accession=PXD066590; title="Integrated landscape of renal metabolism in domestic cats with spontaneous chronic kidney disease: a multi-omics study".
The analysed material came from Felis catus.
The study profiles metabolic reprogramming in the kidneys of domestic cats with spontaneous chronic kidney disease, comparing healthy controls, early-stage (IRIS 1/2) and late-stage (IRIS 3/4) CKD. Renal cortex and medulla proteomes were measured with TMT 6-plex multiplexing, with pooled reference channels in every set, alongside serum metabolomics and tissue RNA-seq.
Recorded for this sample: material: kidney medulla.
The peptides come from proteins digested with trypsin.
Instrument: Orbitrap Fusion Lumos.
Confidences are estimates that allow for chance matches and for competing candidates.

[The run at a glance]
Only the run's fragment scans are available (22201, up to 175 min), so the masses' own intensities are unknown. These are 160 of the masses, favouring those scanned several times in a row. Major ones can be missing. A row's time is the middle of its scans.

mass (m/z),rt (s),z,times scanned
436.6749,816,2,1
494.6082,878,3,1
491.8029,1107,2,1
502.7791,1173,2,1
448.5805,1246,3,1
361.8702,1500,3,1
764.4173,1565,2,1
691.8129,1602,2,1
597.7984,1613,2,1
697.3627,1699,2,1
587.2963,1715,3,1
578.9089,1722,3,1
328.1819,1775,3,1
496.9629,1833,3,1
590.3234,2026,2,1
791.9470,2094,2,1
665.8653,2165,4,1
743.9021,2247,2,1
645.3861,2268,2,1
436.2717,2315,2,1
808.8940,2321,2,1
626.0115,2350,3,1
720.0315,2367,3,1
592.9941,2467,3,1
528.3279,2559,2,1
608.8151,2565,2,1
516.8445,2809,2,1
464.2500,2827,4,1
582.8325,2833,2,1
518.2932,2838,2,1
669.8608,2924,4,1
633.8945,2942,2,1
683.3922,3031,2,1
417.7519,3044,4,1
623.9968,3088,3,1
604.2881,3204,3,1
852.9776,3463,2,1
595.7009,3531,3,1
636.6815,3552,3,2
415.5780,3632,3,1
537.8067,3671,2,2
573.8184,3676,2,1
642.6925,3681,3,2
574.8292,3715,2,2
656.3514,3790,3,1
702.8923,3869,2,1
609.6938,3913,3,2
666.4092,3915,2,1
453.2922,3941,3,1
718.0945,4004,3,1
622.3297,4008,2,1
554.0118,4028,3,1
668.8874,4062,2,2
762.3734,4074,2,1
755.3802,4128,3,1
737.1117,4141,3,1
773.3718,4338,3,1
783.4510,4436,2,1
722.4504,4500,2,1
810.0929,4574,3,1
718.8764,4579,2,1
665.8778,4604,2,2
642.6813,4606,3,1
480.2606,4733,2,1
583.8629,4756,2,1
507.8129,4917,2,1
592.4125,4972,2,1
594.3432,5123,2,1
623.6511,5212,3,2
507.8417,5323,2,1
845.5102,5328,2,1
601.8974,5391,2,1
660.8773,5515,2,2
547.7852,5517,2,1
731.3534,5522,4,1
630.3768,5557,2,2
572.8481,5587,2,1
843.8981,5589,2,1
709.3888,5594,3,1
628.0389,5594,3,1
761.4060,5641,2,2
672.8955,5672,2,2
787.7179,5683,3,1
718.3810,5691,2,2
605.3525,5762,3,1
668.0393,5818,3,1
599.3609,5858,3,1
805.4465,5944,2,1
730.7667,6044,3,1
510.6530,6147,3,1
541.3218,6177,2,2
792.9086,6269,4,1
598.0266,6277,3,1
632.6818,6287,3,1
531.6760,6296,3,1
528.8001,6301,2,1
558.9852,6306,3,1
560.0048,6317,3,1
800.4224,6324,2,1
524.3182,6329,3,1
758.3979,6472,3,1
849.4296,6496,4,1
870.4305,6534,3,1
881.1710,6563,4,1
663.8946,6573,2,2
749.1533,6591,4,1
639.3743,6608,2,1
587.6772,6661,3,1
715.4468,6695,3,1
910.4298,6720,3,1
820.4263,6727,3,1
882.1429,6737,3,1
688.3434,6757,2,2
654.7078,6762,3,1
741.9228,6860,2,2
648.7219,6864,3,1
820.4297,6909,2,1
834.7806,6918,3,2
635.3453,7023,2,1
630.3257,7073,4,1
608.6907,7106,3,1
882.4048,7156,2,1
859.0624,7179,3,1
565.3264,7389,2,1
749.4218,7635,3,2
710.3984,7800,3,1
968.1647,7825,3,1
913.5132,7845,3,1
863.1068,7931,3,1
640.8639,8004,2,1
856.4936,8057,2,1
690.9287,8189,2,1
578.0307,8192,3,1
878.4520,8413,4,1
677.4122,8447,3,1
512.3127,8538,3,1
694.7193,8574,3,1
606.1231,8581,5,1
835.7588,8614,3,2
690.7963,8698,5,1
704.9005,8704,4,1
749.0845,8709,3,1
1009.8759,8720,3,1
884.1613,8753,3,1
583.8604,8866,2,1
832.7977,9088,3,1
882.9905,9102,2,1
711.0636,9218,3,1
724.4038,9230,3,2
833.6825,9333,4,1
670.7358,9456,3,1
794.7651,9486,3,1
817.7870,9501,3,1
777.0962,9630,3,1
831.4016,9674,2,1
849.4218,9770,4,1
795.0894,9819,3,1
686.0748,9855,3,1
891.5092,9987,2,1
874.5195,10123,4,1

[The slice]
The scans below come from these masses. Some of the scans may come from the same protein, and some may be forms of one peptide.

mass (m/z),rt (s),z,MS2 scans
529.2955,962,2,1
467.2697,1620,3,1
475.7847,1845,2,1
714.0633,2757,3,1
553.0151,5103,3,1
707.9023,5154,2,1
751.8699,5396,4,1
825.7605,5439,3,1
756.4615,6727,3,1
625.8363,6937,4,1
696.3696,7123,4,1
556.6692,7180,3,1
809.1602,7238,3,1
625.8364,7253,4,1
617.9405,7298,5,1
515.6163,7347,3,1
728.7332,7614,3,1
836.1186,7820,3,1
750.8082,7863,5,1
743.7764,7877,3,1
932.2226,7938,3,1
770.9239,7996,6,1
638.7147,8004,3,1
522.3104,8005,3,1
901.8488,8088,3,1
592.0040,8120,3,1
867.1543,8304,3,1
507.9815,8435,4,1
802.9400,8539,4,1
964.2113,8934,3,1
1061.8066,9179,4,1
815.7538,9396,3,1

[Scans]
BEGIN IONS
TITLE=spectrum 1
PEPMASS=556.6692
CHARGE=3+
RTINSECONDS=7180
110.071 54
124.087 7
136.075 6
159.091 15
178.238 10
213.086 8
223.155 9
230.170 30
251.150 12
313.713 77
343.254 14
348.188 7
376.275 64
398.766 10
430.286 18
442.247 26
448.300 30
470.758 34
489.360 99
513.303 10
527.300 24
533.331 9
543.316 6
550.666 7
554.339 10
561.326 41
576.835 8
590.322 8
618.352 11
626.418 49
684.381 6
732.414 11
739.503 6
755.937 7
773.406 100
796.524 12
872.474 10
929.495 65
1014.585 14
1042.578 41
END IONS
ID: [TMT6plex]-ISMPDVGLHLK[TMT6plex]
Confidence in the match: very strong, 99%
Other candidates: none found
Identified fragments:
y1 +K[TMT6plex]: 376.275
y2 +L: 489.360
y3 +H: 626.418
y3^2: 313.713
y4 +L: 739.503
y5 +G: 796.524
y5^2: 398.766
y6^2 +V: 448.300
y8^2 +PD: 554.339
b1 +[TMT6plex]-I: 343.254
b2 +S: 430.286
b3 +M: 561.326
b5 +PD: 773.406
b6 +V: 872.474
b7 +G: 929.495
b8 +L: 1042.578
b9^2 +H: 590.322
b3-H2O: 543.316
a3: 533.331
a8: 1014.585
precursor-H2O^3: 550.666
int. PD: 213.086
int. LH-CO: 223.155
int. LH: 251.150
immonium H: 110.071
tag ion: 230.170

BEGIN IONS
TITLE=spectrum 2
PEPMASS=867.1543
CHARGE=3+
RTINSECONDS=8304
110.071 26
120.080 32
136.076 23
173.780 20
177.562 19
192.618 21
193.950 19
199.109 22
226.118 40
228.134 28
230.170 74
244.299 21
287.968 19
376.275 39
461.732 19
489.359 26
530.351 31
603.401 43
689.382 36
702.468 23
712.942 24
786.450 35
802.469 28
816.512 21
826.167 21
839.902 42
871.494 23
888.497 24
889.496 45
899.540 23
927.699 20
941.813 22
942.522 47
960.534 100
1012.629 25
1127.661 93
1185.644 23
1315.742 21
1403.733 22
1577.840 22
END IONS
ID: [TMT6plex]-APSFGISAPQVSTPDVNVNLK[TMT6plex]
Confidence in the match: very strong, 99%
Other candidates: none found
Identified fragments:
y1 +K[TMT6plex]: 376.275
y2 +L: 489.359
y3 +N: 603.401
y4 +V: 702.468
y5 +N: 816.512
y8 +PDV: 1127.661
y10 +ST: 1315.742
b5: 689.382
b6 +I: 802.469
b7 +S: 889.496
b8 +A: 960.534
b10 +PQ: 1185.644
b7-H2O: 871.494
b8-H2O: 942.522
int. TP: 199.109
int. PQ: 226.118
int. QV: 228.134
immonium F: 120.080
tag ion: 230.170

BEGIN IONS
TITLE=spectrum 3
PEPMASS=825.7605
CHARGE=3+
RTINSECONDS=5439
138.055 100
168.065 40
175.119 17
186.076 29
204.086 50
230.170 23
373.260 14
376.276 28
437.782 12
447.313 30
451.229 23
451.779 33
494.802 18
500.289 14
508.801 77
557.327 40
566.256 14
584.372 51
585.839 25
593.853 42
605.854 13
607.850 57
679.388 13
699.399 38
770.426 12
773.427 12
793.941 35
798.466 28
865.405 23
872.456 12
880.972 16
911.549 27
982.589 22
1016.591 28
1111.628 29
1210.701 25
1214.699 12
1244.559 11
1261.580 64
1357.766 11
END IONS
ID: [TMT6plex]-K[TMT6plex]WENPTPNNAGLEDFER
Confidence in the match: very strong, 99%
Other candidates: none found
Identified fragments:
y1 +R: 175.119
y3 +FE: 451.229
y4 +D: 566.256
y7 +GLE: 865.405
y11: 1261.580
b3^2 +[TMT6plex]-K[TMT6plex]WE: 451.779
b4 +N: 1016.591
b4^2: 508.801
b5^2 +P: 557.327
b6 +T: 1214.699
b6^2: 607.850
b9^2 +PNN: 770.426
y11-NH3: 1244.559
b4-NH3^2: 500.289
tag ion: 230.170

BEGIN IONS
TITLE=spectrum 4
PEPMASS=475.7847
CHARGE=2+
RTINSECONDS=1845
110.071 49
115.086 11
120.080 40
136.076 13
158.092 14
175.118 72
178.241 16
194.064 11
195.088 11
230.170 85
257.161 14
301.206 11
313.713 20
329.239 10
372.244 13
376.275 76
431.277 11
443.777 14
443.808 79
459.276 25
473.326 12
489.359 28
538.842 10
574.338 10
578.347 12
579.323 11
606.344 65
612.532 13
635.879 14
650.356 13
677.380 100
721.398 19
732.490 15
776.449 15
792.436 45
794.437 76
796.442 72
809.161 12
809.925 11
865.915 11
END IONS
ID: [TMT6plex]-AASFAVR
Confidence in the match: very strong, 99%
Other candidates: none found
Identified fragments:
y1 +R: 175.118
y5: 579.323
y6 +A: 650.356
b1 +[TMT6plex]-A: 301.206
b2 +A: 372.244
b3 +S: 459.276
b4 +F: 606.344
b5 +A: 677.380
b6 +V: 776.449
y1-NH3: 158.092
y2-NH3: 257.161
a3: 431.277
a4: 578.347
immonium F: 120.080
tag ion: 230.170

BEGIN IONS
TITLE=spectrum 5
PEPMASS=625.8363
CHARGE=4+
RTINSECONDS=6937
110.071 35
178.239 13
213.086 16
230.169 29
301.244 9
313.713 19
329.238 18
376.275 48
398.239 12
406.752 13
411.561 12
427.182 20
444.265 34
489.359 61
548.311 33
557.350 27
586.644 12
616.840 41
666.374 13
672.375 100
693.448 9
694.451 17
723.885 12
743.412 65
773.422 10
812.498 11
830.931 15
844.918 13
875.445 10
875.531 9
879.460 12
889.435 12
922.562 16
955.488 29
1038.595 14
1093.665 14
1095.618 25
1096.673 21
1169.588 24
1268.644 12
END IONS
ID: [TMT6plex]-VDIDAPDVDVHGPEWHLK[TMT6plex]
Confidence in the match: very strong, 99%
Other candidates: none found
Identified fragments:
y1 +K[TMT6plex]: 376.275
y2 +L: 489.359
y3^2 +H: 313.713
y4 +W: 812.498
y4^2: 406.752
y6 +PE: 1038.595
y7 +G: 1095.618
y7^2: 548.311
y8^2 +H: 616.840
y8^3: 411.561
y9^2 +V: 666.374
y10^2 +D: 723.885
y11^2 +V: 773.422
y12^2 +D: 830.931
y13^2 +P: 879.460
y13^3: 586.644
b1 +[TMT6plex]-V: 329.238
b2 +D: 444.265
b3 +I: 557.350
b4 +D: 672.375
b5 +A: 743.412
b7 +PD: 955.488
b9 +VD: 1169.588
b14^2: 844.918
y4-NH3^2: 398.239
a1: 301.244
int. PD: 213.086
int. PDVD: 427.182
immonium H: 110.071
tag ion: 230.169

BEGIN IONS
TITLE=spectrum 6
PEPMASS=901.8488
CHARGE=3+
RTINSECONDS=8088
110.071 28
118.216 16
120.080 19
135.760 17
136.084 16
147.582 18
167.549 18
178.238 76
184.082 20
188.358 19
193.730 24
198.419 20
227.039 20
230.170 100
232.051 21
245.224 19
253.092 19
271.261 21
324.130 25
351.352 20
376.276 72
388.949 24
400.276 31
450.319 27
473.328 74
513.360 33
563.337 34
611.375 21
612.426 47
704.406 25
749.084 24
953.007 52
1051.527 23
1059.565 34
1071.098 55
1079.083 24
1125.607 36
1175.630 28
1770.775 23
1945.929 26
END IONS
ID: [TMT6plex]-FSVPGFK[TMT6plex]GEGPEVDVNLPK[TMT6plex]
Confidence in the match: strong, 90%
Other candidates: none found
Identified fragments:
y1 +K[TMT6plex]: 376.276
y2 +P: 473.328
y16^2: 1071.098
b3 +[TMT6plex]-FSV: 563.337
b7^2: 611.375
b9^2 +GE: 704.406
b14^2: 953.007
b16^2 +VN: 1059.565
immonium F: 120.080
tag ion: 230.170

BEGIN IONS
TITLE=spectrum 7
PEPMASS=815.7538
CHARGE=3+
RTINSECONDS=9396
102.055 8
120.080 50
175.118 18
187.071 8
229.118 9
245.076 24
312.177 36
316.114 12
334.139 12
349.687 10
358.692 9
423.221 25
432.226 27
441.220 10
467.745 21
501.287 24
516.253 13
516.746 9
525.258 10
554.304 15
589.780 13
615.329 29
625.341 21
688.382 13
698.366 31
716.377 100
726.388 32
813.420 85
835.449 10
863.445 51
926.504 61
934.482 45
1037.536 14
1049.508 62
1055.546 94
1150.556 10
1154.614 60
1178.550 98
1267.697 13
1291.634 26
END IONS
ID: unidentified

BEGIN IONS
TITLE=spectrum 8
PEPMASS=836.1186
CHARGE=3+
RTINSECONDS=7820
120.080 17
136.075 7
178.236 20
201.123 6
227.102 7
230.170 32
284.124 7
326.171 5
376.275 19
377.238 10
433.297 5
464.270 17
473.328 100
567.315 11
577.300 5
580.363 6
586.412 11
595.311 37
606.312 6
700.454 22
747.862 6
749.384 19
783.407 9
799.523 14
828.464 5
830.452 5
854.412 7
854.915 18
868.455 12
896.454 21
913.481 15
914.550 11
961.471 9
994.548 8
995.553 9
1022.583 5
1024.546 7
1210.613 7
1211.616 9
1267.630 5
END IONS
ID: FSMPGFK[TMT6plex]GEGPEVDVNLPK[TMT6plex]
Confidence in the match: very strong, 99%
Other candidates: none found
Identified fragments:
y1 +K[TMT6plex]: 376.275
y2 +P: 473.328
y3 +L: 586.412
y4 +N: 700.454
y5 +V: 799.523
y6 +D: 914.550
y15^2: 1022.583
b7: 1024.546
b9 +GE: 1210.613
b10 +G: 1267.630
b14^2: 854.412
int. PE: 227.102
int. EGP: 284.124
int. PEV: 326.171
immonium F: 120.080
tag ion: 230.170
b9+i: 1211.616

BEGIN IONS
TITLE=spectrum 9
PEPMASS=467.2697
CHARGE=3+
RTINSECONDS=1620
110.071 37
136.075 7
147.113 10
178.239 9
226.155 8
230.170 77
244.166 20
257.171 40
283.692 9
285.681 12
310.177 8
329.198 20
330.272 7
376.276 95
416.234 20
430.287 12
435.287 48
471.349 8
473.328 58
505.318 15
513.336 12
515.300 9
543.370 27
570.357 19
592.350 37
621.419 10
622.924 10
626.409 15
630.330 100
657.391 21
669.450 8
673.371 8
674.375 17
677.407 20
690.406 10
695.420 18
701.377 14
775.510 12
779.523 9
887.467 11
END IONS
ID: [TMT6plex]-ADVDISGHK[TMT6plex]
Confidence in the match: very strong, 99%
Other candidates: none found
Identified fragments:
y1 +K[TMT6plex]: 376.276
y2 +H: 513.336
y2^2: 257.171
y3 +G: 570.357
y3^2: 285.681
y4 +S: 657.391
y4^2: 329.198
b2 +[TMT6plex]-AD: 416.234
b3 +V: 515.300
b4 +D: 630.330
b7 +ISG: 887.467
immonium H: 110.071
tag ion: 230.170

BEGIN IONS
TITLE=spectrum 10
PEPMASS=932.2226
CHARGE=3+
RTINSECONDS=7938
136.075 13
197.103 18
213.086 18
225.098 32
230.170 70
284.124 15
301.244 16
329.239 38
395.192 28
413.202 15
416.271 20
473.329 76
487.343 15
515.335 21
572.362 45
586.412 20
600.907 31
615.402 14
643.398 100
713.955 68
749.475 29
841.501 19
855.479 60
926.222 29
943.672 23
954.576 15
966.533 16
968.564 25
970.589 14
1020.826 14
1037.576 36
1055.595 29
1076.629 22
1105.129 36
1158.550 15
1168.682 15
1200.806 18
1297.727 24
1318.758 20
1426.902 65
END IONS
ID: [TMT6plex]-VSVGAPDLSLEAPESGIK[TMT6plex]LPK[TMT6plex]
Confidence in the match: very strong, 99%
Other candidates: none found
Identified fragments:
y2 +PK[TMT6plex]: 473.329
y3 +L: 586.412
y4 +K[TMT6plex]: 943.672
y7 +SGI: 1200.806
y7^2: 600.907
y9 +PE: 1426.902
y9^2: 713.955
y10^2 +A: 749.475
y14^2: 970.589
y16^2 +PD: 1076.629
b1 +[TMT6plex]-V: 329.239
b2 +S: 416.271
b3 +V: 515.335
b4 +G: 572.362
b5 +A: 643.398
b7 +PD: 855.479
b8 +L: 968.564
b9 +S: 1055.595
b10 +L: 1168.682
b11 +E: 1297.727
b18^2: 1105.129
b9-H2O: 1037.576
a1: 301.244
a3: 487.343
a5: 615.402
precursor-H2O^3: 926.222
int. PD: 213.086
int. APD: 284.124
int. PDLS: 413.202
int. PESGIK[TMT6plex]: 841.501
tag ion: 230.170

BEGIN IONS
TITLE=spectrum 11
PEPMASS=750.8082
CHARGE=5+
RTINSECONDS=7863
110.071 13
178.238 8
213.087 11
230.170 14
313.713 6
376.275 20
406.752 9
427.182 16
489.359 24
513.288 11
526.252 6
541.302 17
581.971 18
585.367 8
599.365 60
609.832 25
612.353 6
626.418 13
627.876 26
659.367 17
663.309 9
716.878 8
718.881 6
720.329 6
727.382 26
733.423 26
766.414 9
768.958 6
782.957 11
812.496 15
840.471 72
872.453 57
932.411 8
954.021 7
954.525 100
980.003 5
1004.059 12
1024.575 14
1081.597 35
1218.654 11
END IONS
ID: [TMT6plex]-GPEVDIK[TMT6plex]GPNVDIDVPDVDVHGPDWHLK[TMT6plex]
Confidence in the match: very strong, 99%
Other candidates: none found
Identified fragments:
y1 +K[TMT6plex]: 376.275
y2 +L: 489.359
y3 +H: 626.418
y3^2: 313.713
y4 +W: 812.496
y4^2: 406.752
y6 +PD: 1024.575
y7 +G: 1081.597
y7^2: 541.302
y8 +H: 1218.654
y8^2: 609.832
y9^2 +V: 659.367
y10^2 +D: 716.878
y11^2 +V: 766.414
y13^2 +PD: 872.453
y13^3: 581.971
b3 +[TMT6plex]-GPE: 513.288
b4 +V: 612.353
b5 +D: 727.382
b6 +I: 840.471
b7^2 +K[TMT6plex]: 599.365
b8^2 +G: 627.876
b10^2 +PN: 733.423
b11^2 +V: 782.957
b14^2 +DID: 954.525
b15^2 +V: 1004.059
int. PD: 213.087
int. DVPD: 427.182
int. PDVDV: 526.252
int. PDVDVH: 663.309
immonium H: 110.071
tag ion: 230.170

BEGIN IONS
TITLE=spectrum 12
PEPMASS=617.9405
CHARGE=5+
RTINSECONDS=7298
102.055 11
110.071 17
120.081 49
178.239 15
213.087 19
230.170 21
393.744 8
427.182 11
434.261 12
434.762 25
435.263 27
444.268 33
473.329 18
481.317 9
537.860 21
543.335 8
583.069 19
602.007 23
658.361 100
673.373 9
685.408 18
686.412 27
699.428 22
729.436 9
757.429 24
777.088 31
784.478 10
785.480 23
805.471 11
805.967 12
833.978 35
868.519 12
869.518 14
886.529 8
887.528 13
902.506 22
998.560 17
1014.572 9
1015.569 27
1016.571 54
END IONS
ID: [TMT6plex]-VDVDVPDVDVHGPDWHLK[TMT6plex]MPK[TMT6plex]
Confidence in the match: very strong, 99%
Other candidates: none found
Identified fragments:
y2 +PK[TMT6plex]: 473.329
y4^2 +K[TMT6plex]M: 481.317
y5^2 +L: 537.860
y7^2 +WH: 699.428
y9^2 +PD: 805.471
y10^2 +G: 833.978
y11^2 +H: 902.506
y11^3: 602.007
y13^3 +DV: 673.373
y16^3 +PDV: 777.088
b2 +[TMT6plex]-VD: 444.268
b3 +V: 543.335
b4 +D: 658.361
b5 +V: 757.429
a5: 729.436
int. PD: 213.087
int. DVPD: 427.182
immonium H: 110.071
tag ion: 230.170
y9^2+i: 805.967

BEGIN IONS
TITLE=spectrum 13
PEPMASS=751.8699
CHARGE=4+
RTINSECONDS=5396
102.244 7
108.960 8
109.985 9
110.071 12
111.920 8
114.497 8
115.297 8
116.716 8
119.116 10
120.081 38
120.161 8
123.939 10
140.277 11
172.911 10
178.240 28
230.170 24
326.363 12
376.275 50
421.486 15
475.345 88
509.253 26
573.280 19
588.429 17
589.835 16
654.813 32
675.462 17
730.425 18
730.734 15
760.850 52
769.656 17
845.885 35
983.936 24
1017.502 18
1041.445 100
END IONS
ID: [TMT6plex]-SHRYEDQYPDSTEEDFTSLVK[TMT6plex]
Confidence in the match: very strong, 99%
Other candidates: none found
Identified fragments:
y1 +K[TMT6plex]: 376.275
y2 +V: 475.345
y3 +L: 588.429
y4 +S: 675.462
b6: 1017.502
b6^2: 509.253
b7^2 +Q: 573.280
b8^2 +Y: 654.813
b10^2 +PD: 760.850
b14^2: 983.936
b15^2 +D: 1041.445
b12-H2O^2: 845.885
immonium H: 110.071
immonium F: 120.081
tag ion: 230.170

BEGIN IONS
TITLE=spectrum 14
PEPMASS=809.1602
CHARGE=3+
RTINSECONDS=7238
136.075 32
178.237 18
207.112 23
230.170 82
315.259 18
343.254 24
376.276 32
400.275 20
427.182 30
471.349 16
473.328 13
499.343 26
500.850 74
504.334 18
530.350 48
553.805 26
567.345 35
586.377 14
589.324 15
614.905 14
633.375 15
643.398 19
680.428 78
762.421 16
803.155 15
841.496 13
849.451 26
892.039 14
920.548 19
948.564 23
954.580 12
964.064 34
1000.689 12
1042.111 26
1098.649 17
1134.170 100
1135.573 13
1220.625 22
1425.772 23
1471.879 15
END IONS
ID: [TMT6plex]-IGVSGPTLGGELDLK[TMT6plex]GPK[TMT6plex]
Confidence in the match: very strong, 99%
Other candidates: none found
Identified fragments:
y1 +K[TMT6plex]: 376.276
y2 +P: 473.328
y3 +G: 530.350
y5 +LK[TMT6plex]: 1000.689
y5^2: 500.850
y7^2 +LD: 614.905
y10 +GGE: 1471.879
y13^2 +PTL: 892.039
y14^2 +G: 920.548
y15^2 +S: 964.064
y17^2 +GV: 1042.111
b1 +[TMT6plex]-I: 343.254
b2 +G: 400.275
b3 +V: 499.343
b4 +S: 586.377
b5 +G: 643.398
b7 +PT: 841.496
b8 +L: 954.580
b13: 1425.772
b15^2 +LK[TMT6plex]: 948.564
a1: 315.259
a3: 471.349
precursor-H2O^3: 803.155
tag ion: 230.170

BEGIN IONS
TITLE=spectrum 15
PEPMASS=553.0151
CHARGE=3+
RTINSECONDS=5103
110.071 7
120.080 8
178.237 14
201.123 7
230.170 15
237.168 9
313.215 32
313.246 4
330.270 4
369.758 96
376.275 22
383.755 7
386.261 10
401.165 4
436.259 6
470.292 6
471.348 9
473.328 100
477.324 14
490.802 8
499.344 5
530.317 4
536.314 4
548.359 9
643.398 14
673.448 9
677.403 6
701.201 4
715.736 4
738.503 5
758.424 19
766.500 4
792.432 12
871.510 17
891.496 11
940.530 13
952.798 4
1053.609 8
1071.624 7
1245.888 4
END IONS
ID: IK[TMT6plex]GDLDISIPK[TMT6plex]
Confidence in the match: very strong, 98%
Other candidates: none found
Identified fragments:
y1 +K[TMT6plex]: 376.275
y2 +P: 473.328
y2^2: 237.168
y4 +SI: 673.448
b2 +IK[TMT6plex]: 471.348
b4 +GD: 643.398
b6 +LD: 871.510
b6^2: 436.259
b8 +IS: 1071.624
b8^2: 536.314
b8-H2O: 1053.609
int. GDLD: 401.165
int. K[TMT6plex]GD: 530.317
tag ion: 230.170

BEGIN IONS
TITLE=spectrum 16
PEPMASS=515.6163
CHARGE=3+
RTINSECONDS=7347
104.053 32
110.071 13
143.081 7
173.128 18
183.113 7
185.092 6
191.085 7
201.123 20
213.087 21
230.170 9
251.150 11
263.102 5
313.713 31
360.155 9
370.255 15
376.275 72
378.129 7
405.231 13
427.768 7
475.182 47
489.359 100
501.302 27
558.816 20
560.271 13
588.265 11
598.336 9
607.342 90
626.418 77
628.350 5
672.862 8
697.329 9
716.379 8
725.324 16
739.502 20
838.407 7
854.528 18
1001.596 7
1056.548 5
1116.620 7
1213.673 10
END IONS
ID: ISMPDFDLHLK[TMT6plex]
Confidence in the match: very strong, 99%
Other candidates: none found
Identified fragments:
y1 +K[TMT6plex]: 376.275
y2 +L: 489.359
y3 +H: 626.418
y3^2: 313.713
y4 +L: 739.502
y4^2: 370.255
y5 +D: 854.528
y5^2: 427.768
y6 +F: 1001.596
y6^2: 501.302
y7 +D: 1116.620
y7^2: 558.816
y8 +P: 1213.673
y8^2: 607.342
y8^3: 405.231
y9^2 +M: 672.862
y10^2 +S: 716.379
b2 +IS: 201.123
y8-H2O^2: 598.336
b2-H2O: 183.113
a2: 173.128
int. PD-CO: 185.092
int. PD: 213.087
int. LH: 251.150
int. DF: 263.102
int. PDF: 360.155
int. DFD: 378.129
int. PDFD: 475.182
int. PDFDL: 588.265
int. PDFDLH: 725.324
immonium M: 104.053
immonium H: 110.071
tag ion: 230.170

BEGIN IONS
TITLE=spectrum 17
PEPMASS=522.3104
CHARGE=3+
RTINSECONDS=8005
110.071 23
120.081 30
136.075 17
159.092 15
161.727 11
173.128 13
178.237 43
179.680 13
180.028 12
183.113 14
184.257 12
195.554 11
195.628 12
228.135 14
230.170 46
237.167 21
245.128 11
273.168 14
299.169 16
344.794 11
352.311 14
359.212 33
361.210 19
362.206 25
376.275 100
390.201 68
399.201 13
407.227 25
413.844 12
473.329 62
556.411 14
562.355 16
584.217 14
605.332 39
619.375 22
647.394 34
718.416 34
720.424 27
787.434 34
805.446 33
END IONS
ID: [TMT6plex]-MPFLSISSPK[TMT6plex]
Confidence in the match: very strong, 99%
Other candidates: none found
Identified fragments:
y1 +K[TMT6plex]: 376.275
y2 +P: 473.329
y2^2: 237.167
y4 +SS: 647.394
b1 +[TMT6plex]-M: 361.210
b3 +PF: 605.332
b4 +L: 718.416
b5 +S: 805.446
b5-H2O: 787.434
int. PF: 245.128
immonium F: 120.081
tag ion: 230.170

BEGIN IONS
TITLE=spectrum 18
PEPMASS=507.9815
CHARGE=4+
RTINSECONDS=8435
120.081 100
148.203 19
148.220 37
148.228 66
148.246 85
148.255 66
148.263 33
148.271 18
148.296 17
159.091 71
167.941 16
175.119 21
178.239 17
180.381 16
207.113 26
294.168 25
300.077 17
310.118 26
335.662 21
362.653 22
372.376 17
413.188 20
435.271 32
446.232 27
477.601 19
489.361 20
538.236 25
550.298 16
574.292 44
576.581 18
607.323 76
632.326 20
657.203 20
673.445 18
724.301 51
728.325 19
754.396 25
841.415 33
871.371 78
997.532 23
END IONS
ID: RHEDGEFWMSFGDFLR
Confidence in the match: very strong, 99%
Other candidates: none found
Identified fragments:
y1 +R: 175.119
y3 +FL: 435.271
y4 +D: 550.298
y5 +G: 607.323
y6 +F: 754.396
y7 +S: 841.415
b2 +RH: 294.168
b4 +ED: 538.236
b6 +GE: 724.301
b6^2: 362.653
b7 +F: 871.371
immonium F: 120.081
immonium W: 159.091

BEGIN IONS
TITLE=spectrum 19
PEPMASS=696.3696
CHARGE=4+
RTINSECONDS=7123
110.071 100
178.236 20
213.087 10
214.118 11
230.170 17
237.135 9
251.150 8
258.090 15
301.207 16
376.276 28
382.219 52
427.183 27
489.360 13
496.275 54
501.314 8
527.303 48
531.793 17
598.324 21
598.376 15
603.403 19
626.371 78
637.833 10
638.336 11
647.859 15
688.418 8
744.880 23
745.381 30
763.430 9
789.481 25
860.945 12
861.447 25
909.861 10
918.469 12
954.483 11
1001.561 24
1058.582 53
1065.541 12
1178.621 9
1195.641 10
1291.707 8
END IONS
ID: [TMT6plex]-APEVHLDAPDVDVHGPDWNLK[TMT6plex]
Confidence in the match: very strong, 99%
Other candidates: none found
Identified fragments:
y1 +K[TMT6plex]: 376.276
y2 +L: 489.360
y3 +N: 603.403
y4 +W: 789.481
y6 +PD: 1001.561
y7 +G: 1058.582
y8 +H: 1195.641
y8^2: 598.324
y9^2 +V: 647.859
y13^2: 860.945
b1 +[TMT6plex]-A: 301.207
b3 +PE: 527.303
b4 +V: 626.371
b5 +H: 763.430
b5^2: 382.219
b7^2 +LD: 496.275
b8^2 +A: 531.793
b10^2 +PD: 637.833
b12^2 +VD: 744.880
y8-NH3: 1178.621
a4: 598.376
int. PD: 213.087
int. VH: 237.135
int. HL: 251.150
int. PDVD: 427.183
immonium H: 110.071
tag ion: 230.170
b10^2+i: 638.336
b12^2+i: 745.381
y13^2+i: 861.447

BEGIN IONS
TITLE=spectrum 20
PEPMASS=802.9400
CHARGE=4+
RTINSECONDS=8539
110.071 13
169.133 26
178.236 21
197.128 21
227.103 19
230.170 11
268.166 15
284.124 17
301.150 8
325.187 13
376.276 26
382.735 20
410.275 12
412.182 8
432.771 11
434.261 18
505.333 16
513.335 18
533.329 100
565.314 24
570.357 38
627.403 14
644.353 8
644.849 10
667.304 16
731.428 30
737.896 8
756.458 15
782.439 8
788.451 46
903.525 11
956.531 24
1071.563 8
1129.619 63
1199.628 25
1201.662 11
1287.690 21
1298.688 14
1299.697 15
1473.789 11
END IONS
ID: [TMT6plex]-FGVPTGPEGQVPVAGLSVSAPEFSVGHK[TMT6plex]
Confidence in the match: very strong, 99%
Other candidates: none found
Identified fragments:
y1 +K[TMT6plex]: 376.276
y2 +H: 513.335
y3 +G: 570.357
y5 +SV: 756.458
y6 +F: 903.525
y8 +PE: 1129.619
y8^2: 565.314
y10 +SA: 1287.690
y10^2: 644.353
y12 +SV: 1473.789
b2 +[TMT6plex]-FG: 434.261
b3 +V: 533.329
b5 +PT: 731.428
b6 +G: 788.451
b9 +PEG: 1071.563
b10 +Q: 1199.628
b11 +V: 1298.688
a3: 505.333
int. VP-CO: 169.133
int. VP: 197.128
int. PE: 227.103
int. PVA: 268.166
int. GPE: 284.124
int. QVP: 325.187
int. PEGQ: 412.182
immonium H: 110.071
tag ion: 230.170
y10^2+i: 644.849
b11+i: 1299.697

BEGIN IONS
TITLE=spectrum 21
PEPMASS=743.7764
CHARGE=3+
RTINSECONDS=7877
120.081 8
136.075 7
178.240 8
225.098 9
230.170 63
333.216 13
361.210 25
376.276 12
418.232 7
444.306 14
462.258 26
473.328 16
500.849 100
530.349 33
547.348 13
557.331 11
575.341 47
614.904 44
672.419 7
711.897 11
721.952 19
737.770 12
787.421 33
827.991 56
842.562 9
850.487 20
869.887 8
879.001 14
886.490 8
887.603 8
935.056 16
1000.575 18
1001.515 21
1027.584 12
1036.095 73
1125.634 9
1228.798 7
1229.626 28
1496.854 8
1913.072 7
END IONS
ID: [TMT6plex]-MTLPDVDLDLK[TMT6plex]GPK[TMT6plex]
Confidence in the match: very strong, 99%
Other candidates: none found
Identified fragments:
y1 +K[TMT6plex]: 376.276
y2 +P: 473.328
y3 +G: 530.349
y4 +K[TMT6plex]: 887.603
y4^2: 444.306
y5^2 +L: 500.849
y7 +LD: 1228.798
y7^2: 614.904
y8^2 +D: 672.419
y9^2 +V: 721.952
y11^2 +PD: 827.991
y13^2 +TL: 935.056
b1 +[TMT6plex]-M: 361.210
b2 +T: 462.258
b3 +L: 575.341
b5 +PD: 787.421
b6 +V: 886.490
b7 +D: 1001.515
b9 +LD: 1229.626
b11^2 +LK[TMT6plex]: 850.487
b12^2 +G: 879.001
b3-H2O: 557.331
a1: 333.216
a3: 547.348
precursor-H2O^3: 737.770
tag ion: 230.170

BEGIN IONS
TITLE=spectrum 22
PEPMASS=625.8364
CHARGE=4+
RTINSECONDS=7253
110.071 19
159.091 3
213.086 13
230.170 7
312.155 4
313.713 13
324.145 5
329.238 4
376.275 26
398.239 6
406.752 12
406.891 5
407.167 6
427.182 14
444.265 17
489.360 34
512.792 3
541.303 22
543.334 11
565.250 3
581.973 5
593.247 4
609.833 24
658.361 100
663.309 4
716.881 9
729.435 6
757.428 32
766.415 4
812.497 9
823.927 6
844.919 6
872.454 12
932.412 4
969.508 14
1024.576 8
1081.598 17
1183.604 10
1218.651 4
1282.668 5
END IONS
Relative to scan 12, this peptide measures about 585.35 Da lighter. Recurring here: that scan's b2, b3, b4 and b5. Moved by the same mass, divided by the ion's charge: that scan's y7^2 to 406.752 (y4^2 here), y9^2 to 512.792 (y6^2 here), y10^2 to 541.303 (y7^2 here), y11^2 to 609.833 (y8^2 here), y11^3 to 406.891 (y8^3 here).
ID: [TMT6plex]-VDVDVPDVDVHGPDWHLK[TMT6plex]
Confidence in the match: very strong, 99%
Other candidates: none found
Identified fragments:
y1 +K[TMT6plex]: 376.275
y2 +L: 489.360
y3^2 +H: 313.713
y4 +W: 812.497
y4^2: 406.752
y6 +PD: 1024.576
y6^2: 512.792
y7 +G: 1081.598
y7^2: 541.303
y8 +H: 1218.651
y8^2: 609.833
y8^3: 406.891
y10^2 +DV: 716.881
y11^2 +V: 766.415
y12^2 +D: 823.927
y13^2 +P: 872.454
y13^3: 581.973
b1 +[TMT6plex]-V: 329.238
b2 +D: 444.265
b3 +V: 543.334
b4 +D: 658.361
b5 +V: 757.428
b7 +PD: 969.508
b9 +VD: 1183.604
b10 +V: 1282.668
b14^2: 844.919
y4-NH3^2: 398.239
a5: 729.435
int. PD: 213.086
int. DVP: 312.155
int. WH: 324.145
int. HGPD: 407.167
int. DVPD: 427.182
int. PDVDVH: 663.309
immonium H: 110.071
immonium W: 159.091
tag ion: 230.170

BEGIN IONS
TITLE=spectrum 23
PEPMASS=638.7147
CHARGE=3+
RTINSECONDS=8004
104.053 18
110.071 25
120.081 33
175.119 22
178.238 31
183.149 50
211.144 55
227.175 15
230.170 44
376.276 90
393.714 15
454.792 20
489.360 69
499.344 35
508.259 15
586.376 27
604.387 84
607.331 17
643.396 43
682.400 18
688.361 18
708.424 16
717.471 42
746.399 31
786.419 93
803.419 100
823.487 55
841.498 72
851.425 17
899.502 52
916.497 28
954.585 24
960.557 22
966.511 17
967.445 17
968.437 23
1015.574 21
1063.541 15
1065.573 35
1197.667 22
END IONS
Compared with scan 14, the neutral mass is about 511.34 Da lighter. Recurring here: scan 14's b3, b4, b5, b7, b8 and y1. Moved by the same mass: scan 14's y5 to 489.360 (y2 here), y10 to 960.557 (y7 here).
ID: [TMT6plex]-IGVSGPTLGGELDLK[TMT6plex]
Confidence in the match: very strong, 99%
Other candidates: none found
Identified fragments:
y1 +K[TMT6plex]: 376.276
y2 +L: 489.360
y3 +D: 604.387
y4 +L: 717.471
y7 +GGE: 960.557
b3 +[TMT6plex]-IGV: 499.344
b4 +S: 586.376
b5 +G: 643.396
b7 +PT: 841.498
b8 +L: 954.585
b11 +GGE: 1197.667
b7-H2O: 823.487
tag ion: 230.170

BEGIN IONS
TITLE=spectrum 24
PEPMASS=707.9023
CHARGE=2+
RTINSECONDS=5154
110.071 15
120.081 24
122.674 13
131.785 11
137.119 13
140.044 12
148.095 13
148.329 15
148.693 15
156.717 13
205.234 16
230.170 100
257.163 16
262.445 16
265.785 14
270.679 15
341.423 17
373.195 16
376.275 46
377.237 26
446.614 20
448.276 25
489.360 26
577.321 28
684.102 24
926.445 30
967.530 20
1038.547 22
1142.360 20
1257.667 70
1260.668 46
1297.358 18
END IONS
ID: [TMT6plex]-FAEYGEIK[TMT6plex]
Confidence in the match: very strong, 99%
Other candidates: none found
Identified fragments:
y1 +K[TMT6plex]: 376.275
y2 +I: 489.360
y6: 967.530
b1 +[TMT6plex]-F: 377.237
b2 +A: 448.276
b3 +E: 577.321
b6 +YGE: 926.445
immonium F: 120.081
tag ion: 230.170

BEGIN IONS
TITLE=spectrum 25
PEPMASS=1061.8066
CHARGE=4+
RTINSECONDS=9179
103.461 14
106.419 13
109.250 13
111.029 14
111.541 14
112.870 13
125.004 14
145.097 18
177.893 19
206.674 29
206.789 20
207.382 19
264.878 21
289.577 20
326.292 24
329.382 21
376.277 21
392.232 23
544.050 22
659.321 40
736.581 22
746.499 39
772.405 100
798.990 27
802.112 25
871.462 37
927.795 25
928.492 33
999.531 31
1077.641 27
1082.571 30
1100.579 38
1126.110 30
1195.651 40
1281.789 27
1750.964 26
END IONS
ID: [TMT6plex]-EGDQIVGATIYFDNLQSGEVTQLLNTMGHHTVGLK[TMT6plex]
Confidence in the match: strong, 90%
Other candidates: none found
Identified fragments:
y1 +K[TMT6plex]: 376.277
y5: 746.499
y8 +GHH: 1077.641
y19^2: 1126.110
b4: 659.321
b5 +I: 772.405
b7 +VG: 928.492
b8 +A: 999.531
b9 +T: 1100.579
b10-H2O: 1195.651

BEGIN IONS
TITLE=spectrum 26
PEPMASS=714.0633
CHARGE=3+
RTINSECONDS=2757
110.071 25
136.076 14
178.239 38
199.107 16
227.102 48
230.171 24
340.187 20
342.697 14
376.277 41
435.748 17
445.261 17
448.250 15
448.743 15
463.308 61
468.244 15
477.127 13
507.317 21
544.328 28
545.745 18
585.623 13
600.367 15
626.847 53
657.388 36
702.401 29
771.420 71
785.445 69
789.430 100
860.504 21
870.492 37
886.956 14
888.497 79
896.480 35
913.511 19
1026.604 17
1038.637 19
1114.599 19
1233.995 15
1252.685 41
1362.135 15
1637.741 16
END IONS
ID: [TMT6plex]-AGSVSASVPELQGAGHSK[TMT6plex]
Confidence in the match: very strong, 99%
Other candidates: none found
Identified fragments:
y1 +K[TMT6plex]: 376.277
y2 +S: 463.308
y3 +H: 600.367
y4 +G: 657.388
y6 +GA: 785.445
y7 +Q: 913.511
y10 +PEL: 1252.685
y10^2: 626.847
b3 +[TMT6plex]-AGS: 445.261
b4 +V: 544.328
b6 +SA: 702.401
b7 +S: 789.430
b8 +V: 888.497
b10 +PE: 1114.599
y7-NH3: 896.480
y7-H2O^2: 448.250
y7-NH3^2: 448.743
b7-H2O: 771.420
b8-H2O: 870.492
a8: 860.504
int. PE-CO: 199.107
int. PE: 227.102
int. PEL: 340.187
int. PELQ: 468.244
immonium H: 110.071
tag ion: 230.171

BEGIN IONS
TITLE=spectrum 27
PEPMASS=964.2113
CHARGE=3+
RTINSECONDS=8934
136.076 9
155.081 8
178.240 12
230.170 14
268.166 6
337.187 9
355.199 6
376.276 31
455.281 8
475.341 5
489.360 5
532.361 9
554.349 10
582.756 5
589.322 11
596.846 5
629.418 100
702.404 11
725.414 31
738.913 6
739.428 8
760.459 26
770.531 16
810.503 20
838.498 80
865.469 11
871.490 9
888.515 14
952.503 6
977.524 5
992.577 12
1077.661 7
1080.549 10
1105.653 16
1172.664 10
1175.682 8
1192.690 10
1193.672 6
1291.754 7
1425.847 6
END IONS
ID: [TMT6plex]-GPAVGGGLPGISVQGLEGNLQMPGVK[TMT6plex]
Confidence in the match: very strong, 99%
Other candidates: none found
Identified fragments:
y1 +K[TMT6plex]: 376.276
y2 +V: 475.341
y3 +G: 532.361
y4 +P: 629.418
y5 +M: 760.459
y6 +Q: 888.515
y9 +GNL: 1172.664
b3 +[TMT6plex]-GPA: 455.281
b4 +V: 554.349
b7 +GGG: 725.414
b8 +L: 838.498
b10 +PG: 992.577
b11 +I: 1105.653
b12 +S: 1192.690
b13 +V: 1291.754
y6-NH3: 871.490
a8: 810.503
a11: 1077.661
int. PG: 155.081
int. PAV: 268.166
int. PGIS: 355.199
tag ion: 230.170

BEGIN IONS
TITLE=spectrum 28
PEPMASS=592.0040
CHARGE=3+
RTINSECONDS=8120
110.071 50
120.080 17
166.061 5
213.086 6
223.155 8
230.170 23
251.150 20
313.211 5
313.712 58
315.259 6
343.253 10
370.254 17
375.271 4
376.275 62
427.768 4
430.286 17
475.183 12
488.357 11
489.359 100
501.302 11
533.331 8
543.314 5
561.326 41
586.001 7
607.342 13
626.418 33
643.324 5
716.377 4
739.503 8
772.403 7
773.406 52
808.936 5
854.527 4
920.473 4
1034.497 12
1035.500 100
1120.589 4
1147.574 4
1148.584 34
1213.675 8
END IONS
Relative to scan 16, the neutral mass is about 229.16 Da heavier. Shared peaks include that scan's y4, y4^2, y5, y5^2, y6^2, y8, y8^2 and y10^2. Shifted by that mass: that scan's b2 to 430.286.
ID: [TMT6plex]-ISMPDFDLHLK[TMT6plex]
Confidence in the match: very strong, 99%
Other candidates: none found
Identified fragments:
y1 +K[TMT6plex]: 376.275
y2 +L: 489.359
y3 +H: 626.418
y3^2: 313.712
y4 +L: 739.503
y4^2: 370.254
y5 +D: 854.527
y5^2: 427.768
y6^2 +F: 501.302
y8 +PD: 1213.675
y8^2: 607.342
y10^2 +SM: 716.377
b1 +[TMT6plex]-I: 343.253
b2 +S: 430.286
b3 +M: 561.326
b5 +PD: 773.406
b6 +F: 920.473
b7 +D: 1035.500
b8 +L: 1148.584
b9^2 +H: 643.324
b3-H2O: 543.314
a1: 315.259
a3: 533.331
a8: 1120.589
precursor-H2O^3: 586.001
int. PD: 213.086
int. LH-CO: 223.155
int. LH: 251.150
int. PDFD: 475.183
immonium H: 110.071
immonium F: 120.080
tag ion: 230.170

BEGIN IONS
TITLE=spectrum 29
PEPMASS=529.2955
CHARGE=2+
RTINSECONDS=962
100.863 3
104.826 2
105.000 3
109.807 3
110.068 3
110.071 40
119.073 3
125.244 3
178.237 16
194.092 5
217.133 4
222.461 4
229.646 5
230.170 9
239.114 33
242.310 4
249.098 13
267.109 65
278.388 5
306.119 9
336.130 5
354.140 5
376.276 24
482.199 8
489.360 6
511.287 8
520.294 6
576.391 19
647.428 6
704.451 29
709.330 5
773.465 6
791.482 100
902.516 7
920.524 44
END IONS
ID: HESGASIK[TMT6plex]
Confidence in the match: very strong, 99%
Other candidates: none found
Identified fragments:
y1 +K[TMT6plex]: 376.276
y2 +I: 489.360
y3 +S: 576.391
y4 +A: 647.428
y5 +G: 704.451
y6 +S: 791.482
y7 +E: 920.524
b2 +HE: 267.109
b3 +S: 354.140
b5 +GA: 482.199
y6-H2O: 773.465
y7-H2O: 902.516
b2-H2O: 249.098
b3-H2O: 336.130
a2: 239.114
precursor-H2O^2: 520.294
immonium H: 110.071
tag ion: 230.170

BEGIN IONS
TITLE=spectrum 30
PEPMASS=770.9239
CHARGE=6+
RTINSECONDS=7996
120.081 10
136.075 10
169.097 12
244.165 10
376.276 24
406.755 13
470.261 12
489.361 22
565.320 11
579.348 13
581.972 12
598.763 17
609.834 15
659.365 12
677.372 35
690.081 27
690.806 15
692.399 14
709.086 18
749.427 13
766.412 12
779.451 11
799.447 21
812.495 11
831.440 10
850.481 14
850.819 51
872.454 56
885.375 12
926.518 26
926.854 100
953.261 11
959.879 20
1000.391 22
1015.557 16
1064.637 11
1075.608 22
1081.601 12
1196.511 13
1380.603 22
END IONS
Against scan 11, the neutral mass is about 870.50 Da heavier. Shared peaks include that scan's y4, y4^2, y7, y8^2, y9^2, y11^2, y13^2 and y13^3.
ID: [TMT6plex]-VEGDLK[TMT6plex]GPEVDIK[TMT6plex]GPNVDIDVPDVDVHGPDWHLK[TMT6plex]
Confidence in the match: strong, 90%
Other candidates: none found
Identified fragments:
y1 +K[TMT6plex]: 376.276
y2 +L: 489.361
y4 +WH: 812.495
y4^2: 406.755
y7 +GPD: 1081.601
y8^2 +H: 609.834
y9^2 +V: 659.365
y11^2 +VD: 766.412
y13^2 +PD: 872.454
y13^3: 581.972
b7^2: 579.348
b9^2 +PE: 692.399
b11^2 +VD: 799.447
b13^3 +IK[TMT6plex]: 690.081
b14^3 +G: 709.086
b16^3 +PN: 779.451
b18^3 +VD: 850.819
b20^3 +ID: 926.854
b21^3 +V: 959.879

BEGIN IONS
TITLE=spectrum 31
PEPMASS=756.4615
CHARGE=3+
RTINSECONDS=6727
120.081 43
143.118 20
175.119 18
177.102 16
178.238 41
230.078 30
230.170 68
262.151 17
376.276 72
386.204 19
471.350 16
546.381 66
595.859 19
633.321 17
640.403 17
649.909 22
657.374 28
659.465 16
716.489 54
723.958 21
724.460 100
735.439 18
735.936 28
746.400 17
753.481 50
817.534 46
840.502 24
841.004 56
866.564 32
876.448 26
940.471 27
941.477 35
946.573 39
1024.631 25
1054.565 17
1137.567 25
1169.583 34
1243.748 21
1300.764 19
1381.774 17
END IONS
ID: LK[TMT6plex]GPQITGPSLETGLGLK[TMT6plex]
Confidence in the match: very strong, 99%
Other candidates: none found
Identified fragments:
y1 +K[TMT6plex]: 376.276
y3 +GL: 546.381
y4 +L: 659.465
y5 +G: 716.489
y6 +T: 817.534
y7 +E: 946.573
y10 +PSL: 1243.748
y11 +G: 1300.764
b2 +LK[TMT6plex]: 471.350
b5 +GPQ: 753.481
b6 +I: 866.564
b8 +TG: 1024.631
b10-H2O^2: 595.859
tag ion: 230.170

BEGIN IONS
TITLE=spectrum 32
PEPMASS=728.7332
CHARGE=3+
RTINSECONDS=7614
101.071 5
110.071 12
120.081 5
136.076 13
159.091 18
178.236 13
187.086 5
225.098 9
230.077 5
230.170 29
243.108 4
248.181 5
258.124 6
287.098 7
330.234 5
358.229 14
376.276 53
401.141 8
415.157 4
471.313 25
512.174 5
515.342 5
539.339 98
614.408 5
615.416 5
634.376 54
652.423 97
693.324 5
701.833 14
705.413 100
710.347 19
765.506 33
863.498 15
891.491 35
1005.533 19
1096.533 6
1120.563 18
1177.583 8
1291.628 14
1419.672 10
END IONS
ID: [TMT6plex]-QLYAWNDGNQIIYK[TMT6plex]
Confidence in the match: very strong, 99%
Other candidates: none found
Identified fragments:
y1 +K[TMT6plex]: 376.276
y2 +Y: 539.339
y3 +I: 652.423
y4 +I: 765.506
b1 +[TMT6plex]-Q: 358.229
b2 +L: 471.313
b3 +Y: 634.376
b4 +A: 705.413
b5 +W: 891.491
b6 +N: 1005.533
b7 +D: 1120.563
b8 +G: 1177.583
b9 +N: 1291.628
a1: 330.234
a5: 863.498
int. ND: 230.077
int. NQ: 243.108
int. AW: 258.124
int. NDG: 287.098
int. NDGN: 401.141
int. DGNQ: 415.157
immonium Q: 101.071
immonium Y: 136.076
immonium W: 159.091
tag ion: 230.170

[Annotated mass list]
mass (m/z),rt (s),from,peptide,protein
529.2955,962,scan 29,HESGASIK[TMT6plex],HNRNPK
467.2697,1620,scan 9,[TMT6plex]-ADVDISGHK[TMT6plex],AHNAK
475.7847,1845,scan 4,[TMT6plex]-AASFAVR,SAMM50
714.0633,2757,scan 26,[TMT6plex]-AGSVSASVPELQGAGHSK[TMT6plex],AHNAK
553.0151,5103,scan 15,IK[TMT6plex]GDLDISIPK[TMT6plex],AHNAK
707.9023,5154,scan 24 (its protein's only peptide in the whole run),[TMT6plex]-FAEYGEIK[TMT6plex],RBM8A (rests on one peptide)
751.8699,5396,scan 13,[TMT6plex]-SHRYEDQYPDSTEEDFTSLVK[TMT6plex],SPP1
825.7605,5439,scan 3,[TMT6plex]-K[TMT6plex]WENPTPNNAGLEDFER,a variant or close relative of PRKACA
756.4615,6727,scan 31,LK[TMT6plex]GPQITGPSLETGLGLK[TMT6plex],AHNAK
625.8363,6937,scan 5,[TMT6plex]-VDIDAPDVDVHGPEWHLK[TMT6plex],AHNAK
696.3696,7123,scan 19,[TMT6plex]-APEVHLDAPDVDVHGPDWNLK[TMT6plex],AHNAK
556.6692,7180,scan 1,[TMT6plex]-ISMPDVGLHLK[TMT6plex],AHNAK
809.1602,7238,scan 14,[TMT6plex]-IGVSGPTLGGELDLK[TMT6plex]GPK[TMT6plex],AHNAK
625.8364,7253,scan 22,[TMT6plex]-VDVDVPDVDVHGPDWHLK[TMT6plex],AHNAK
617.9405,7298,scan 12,[TMT6plex]-VDVDVPDVDVHGPDWHLK[TMT6plex]MPK[TMT6plex],AHNAK
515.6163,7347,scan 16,ISMPDFDLHLK[TMT6plex],AHNAK
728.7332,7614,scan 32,[TMT6plex]-QLYAWNDGNQIIYK[TMT6plex],OLFML1
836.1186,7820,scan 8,FSMPGFK[TMT6plex]GEGPEVDVNLPK[TMT6plex],AHNAK
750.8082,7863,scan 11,[TMT6plex]-GPEVDIK[TMT6plex]GPNVDIDVPDVDVHGPDWHLK[TMT6plex],AHNAK
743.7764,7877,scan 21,[TMT6plex]-MTLPDVDLDLK[TMT6plex]GPK[TMT6plex],AHNAK
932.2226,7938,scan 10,[TMT6plex]-VSVGAPDLSLEAPESGIK[TMT6plex]LPK[TMT6plex],AHNAK
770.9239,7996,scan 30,[TMT6plex]-VEGDLK[TMT6plex]GPEVDIK[TMT6plex]GPNVDIDVPDVDVHGPDWHLK[TMT6plex],AHNAK
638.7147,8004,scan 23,[TMT6plex]-IGVSGPTLGGELDLK[TMT6plex],AHNAK
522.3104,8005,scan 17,[TMT6plex]-MPFLSISSPK[TMT6plex],AHNAK
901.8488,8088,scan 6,[TMT6plex]-FSVPGFK[TMT6plex]GEGPEVDVNLPK[TMT6plex],AHNAK
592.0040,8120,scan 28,[TMT6plex]-ISMPDFDLHLK[TMT6plex],AHNAK
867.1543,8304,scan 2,[TMT6plex]-APSFGISAPQVSTPDVNVNLK[TMT6plex],AHNAK
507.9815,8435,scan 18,RHEDGEFWMSFGDFLR,CAPN2
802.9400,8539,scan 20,[TMT6plex]-FGVPTGPEGQVPVAGLSVSAPEFSVGHK[TMT6plex],AHNAK
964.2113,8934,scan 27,[TMT6plex]-GPAVGGGLPGISVQGLEGNLQMPGVK[TMT6plex],AHNAK
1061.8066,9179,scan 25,[TMT6plex]-EGDQIVGATIYFDNLQSGEVTQLLNTMGHHTVGLK[TMT6plex],AHNAK
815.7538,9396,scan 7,no label,-

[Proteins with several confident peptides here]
- Scans 1, 2, 5, 6, 8, 9, 10, 11, 12, 14, 15, 16, 17, 19, 20, 21, 22, 23, 25, 26, 27, 28, 30 and 31: 23 peptides of PDZ domain-containing protein (AHNAK, A0ABI8ARC1). These scans cover residues 52-86, 228-245, 316-343, 376-393, 774-782, 1065-1078, 1260-1278, 1449-1459, 1516-1534, 2089-2106, 2566-2576, 2863-2883, 3392-3401, 3440-3460, 4269-4302, 4520-4530, 4789-4806, 5043-5063, 5245-5265 and 5343-5368 of its 5751 residues.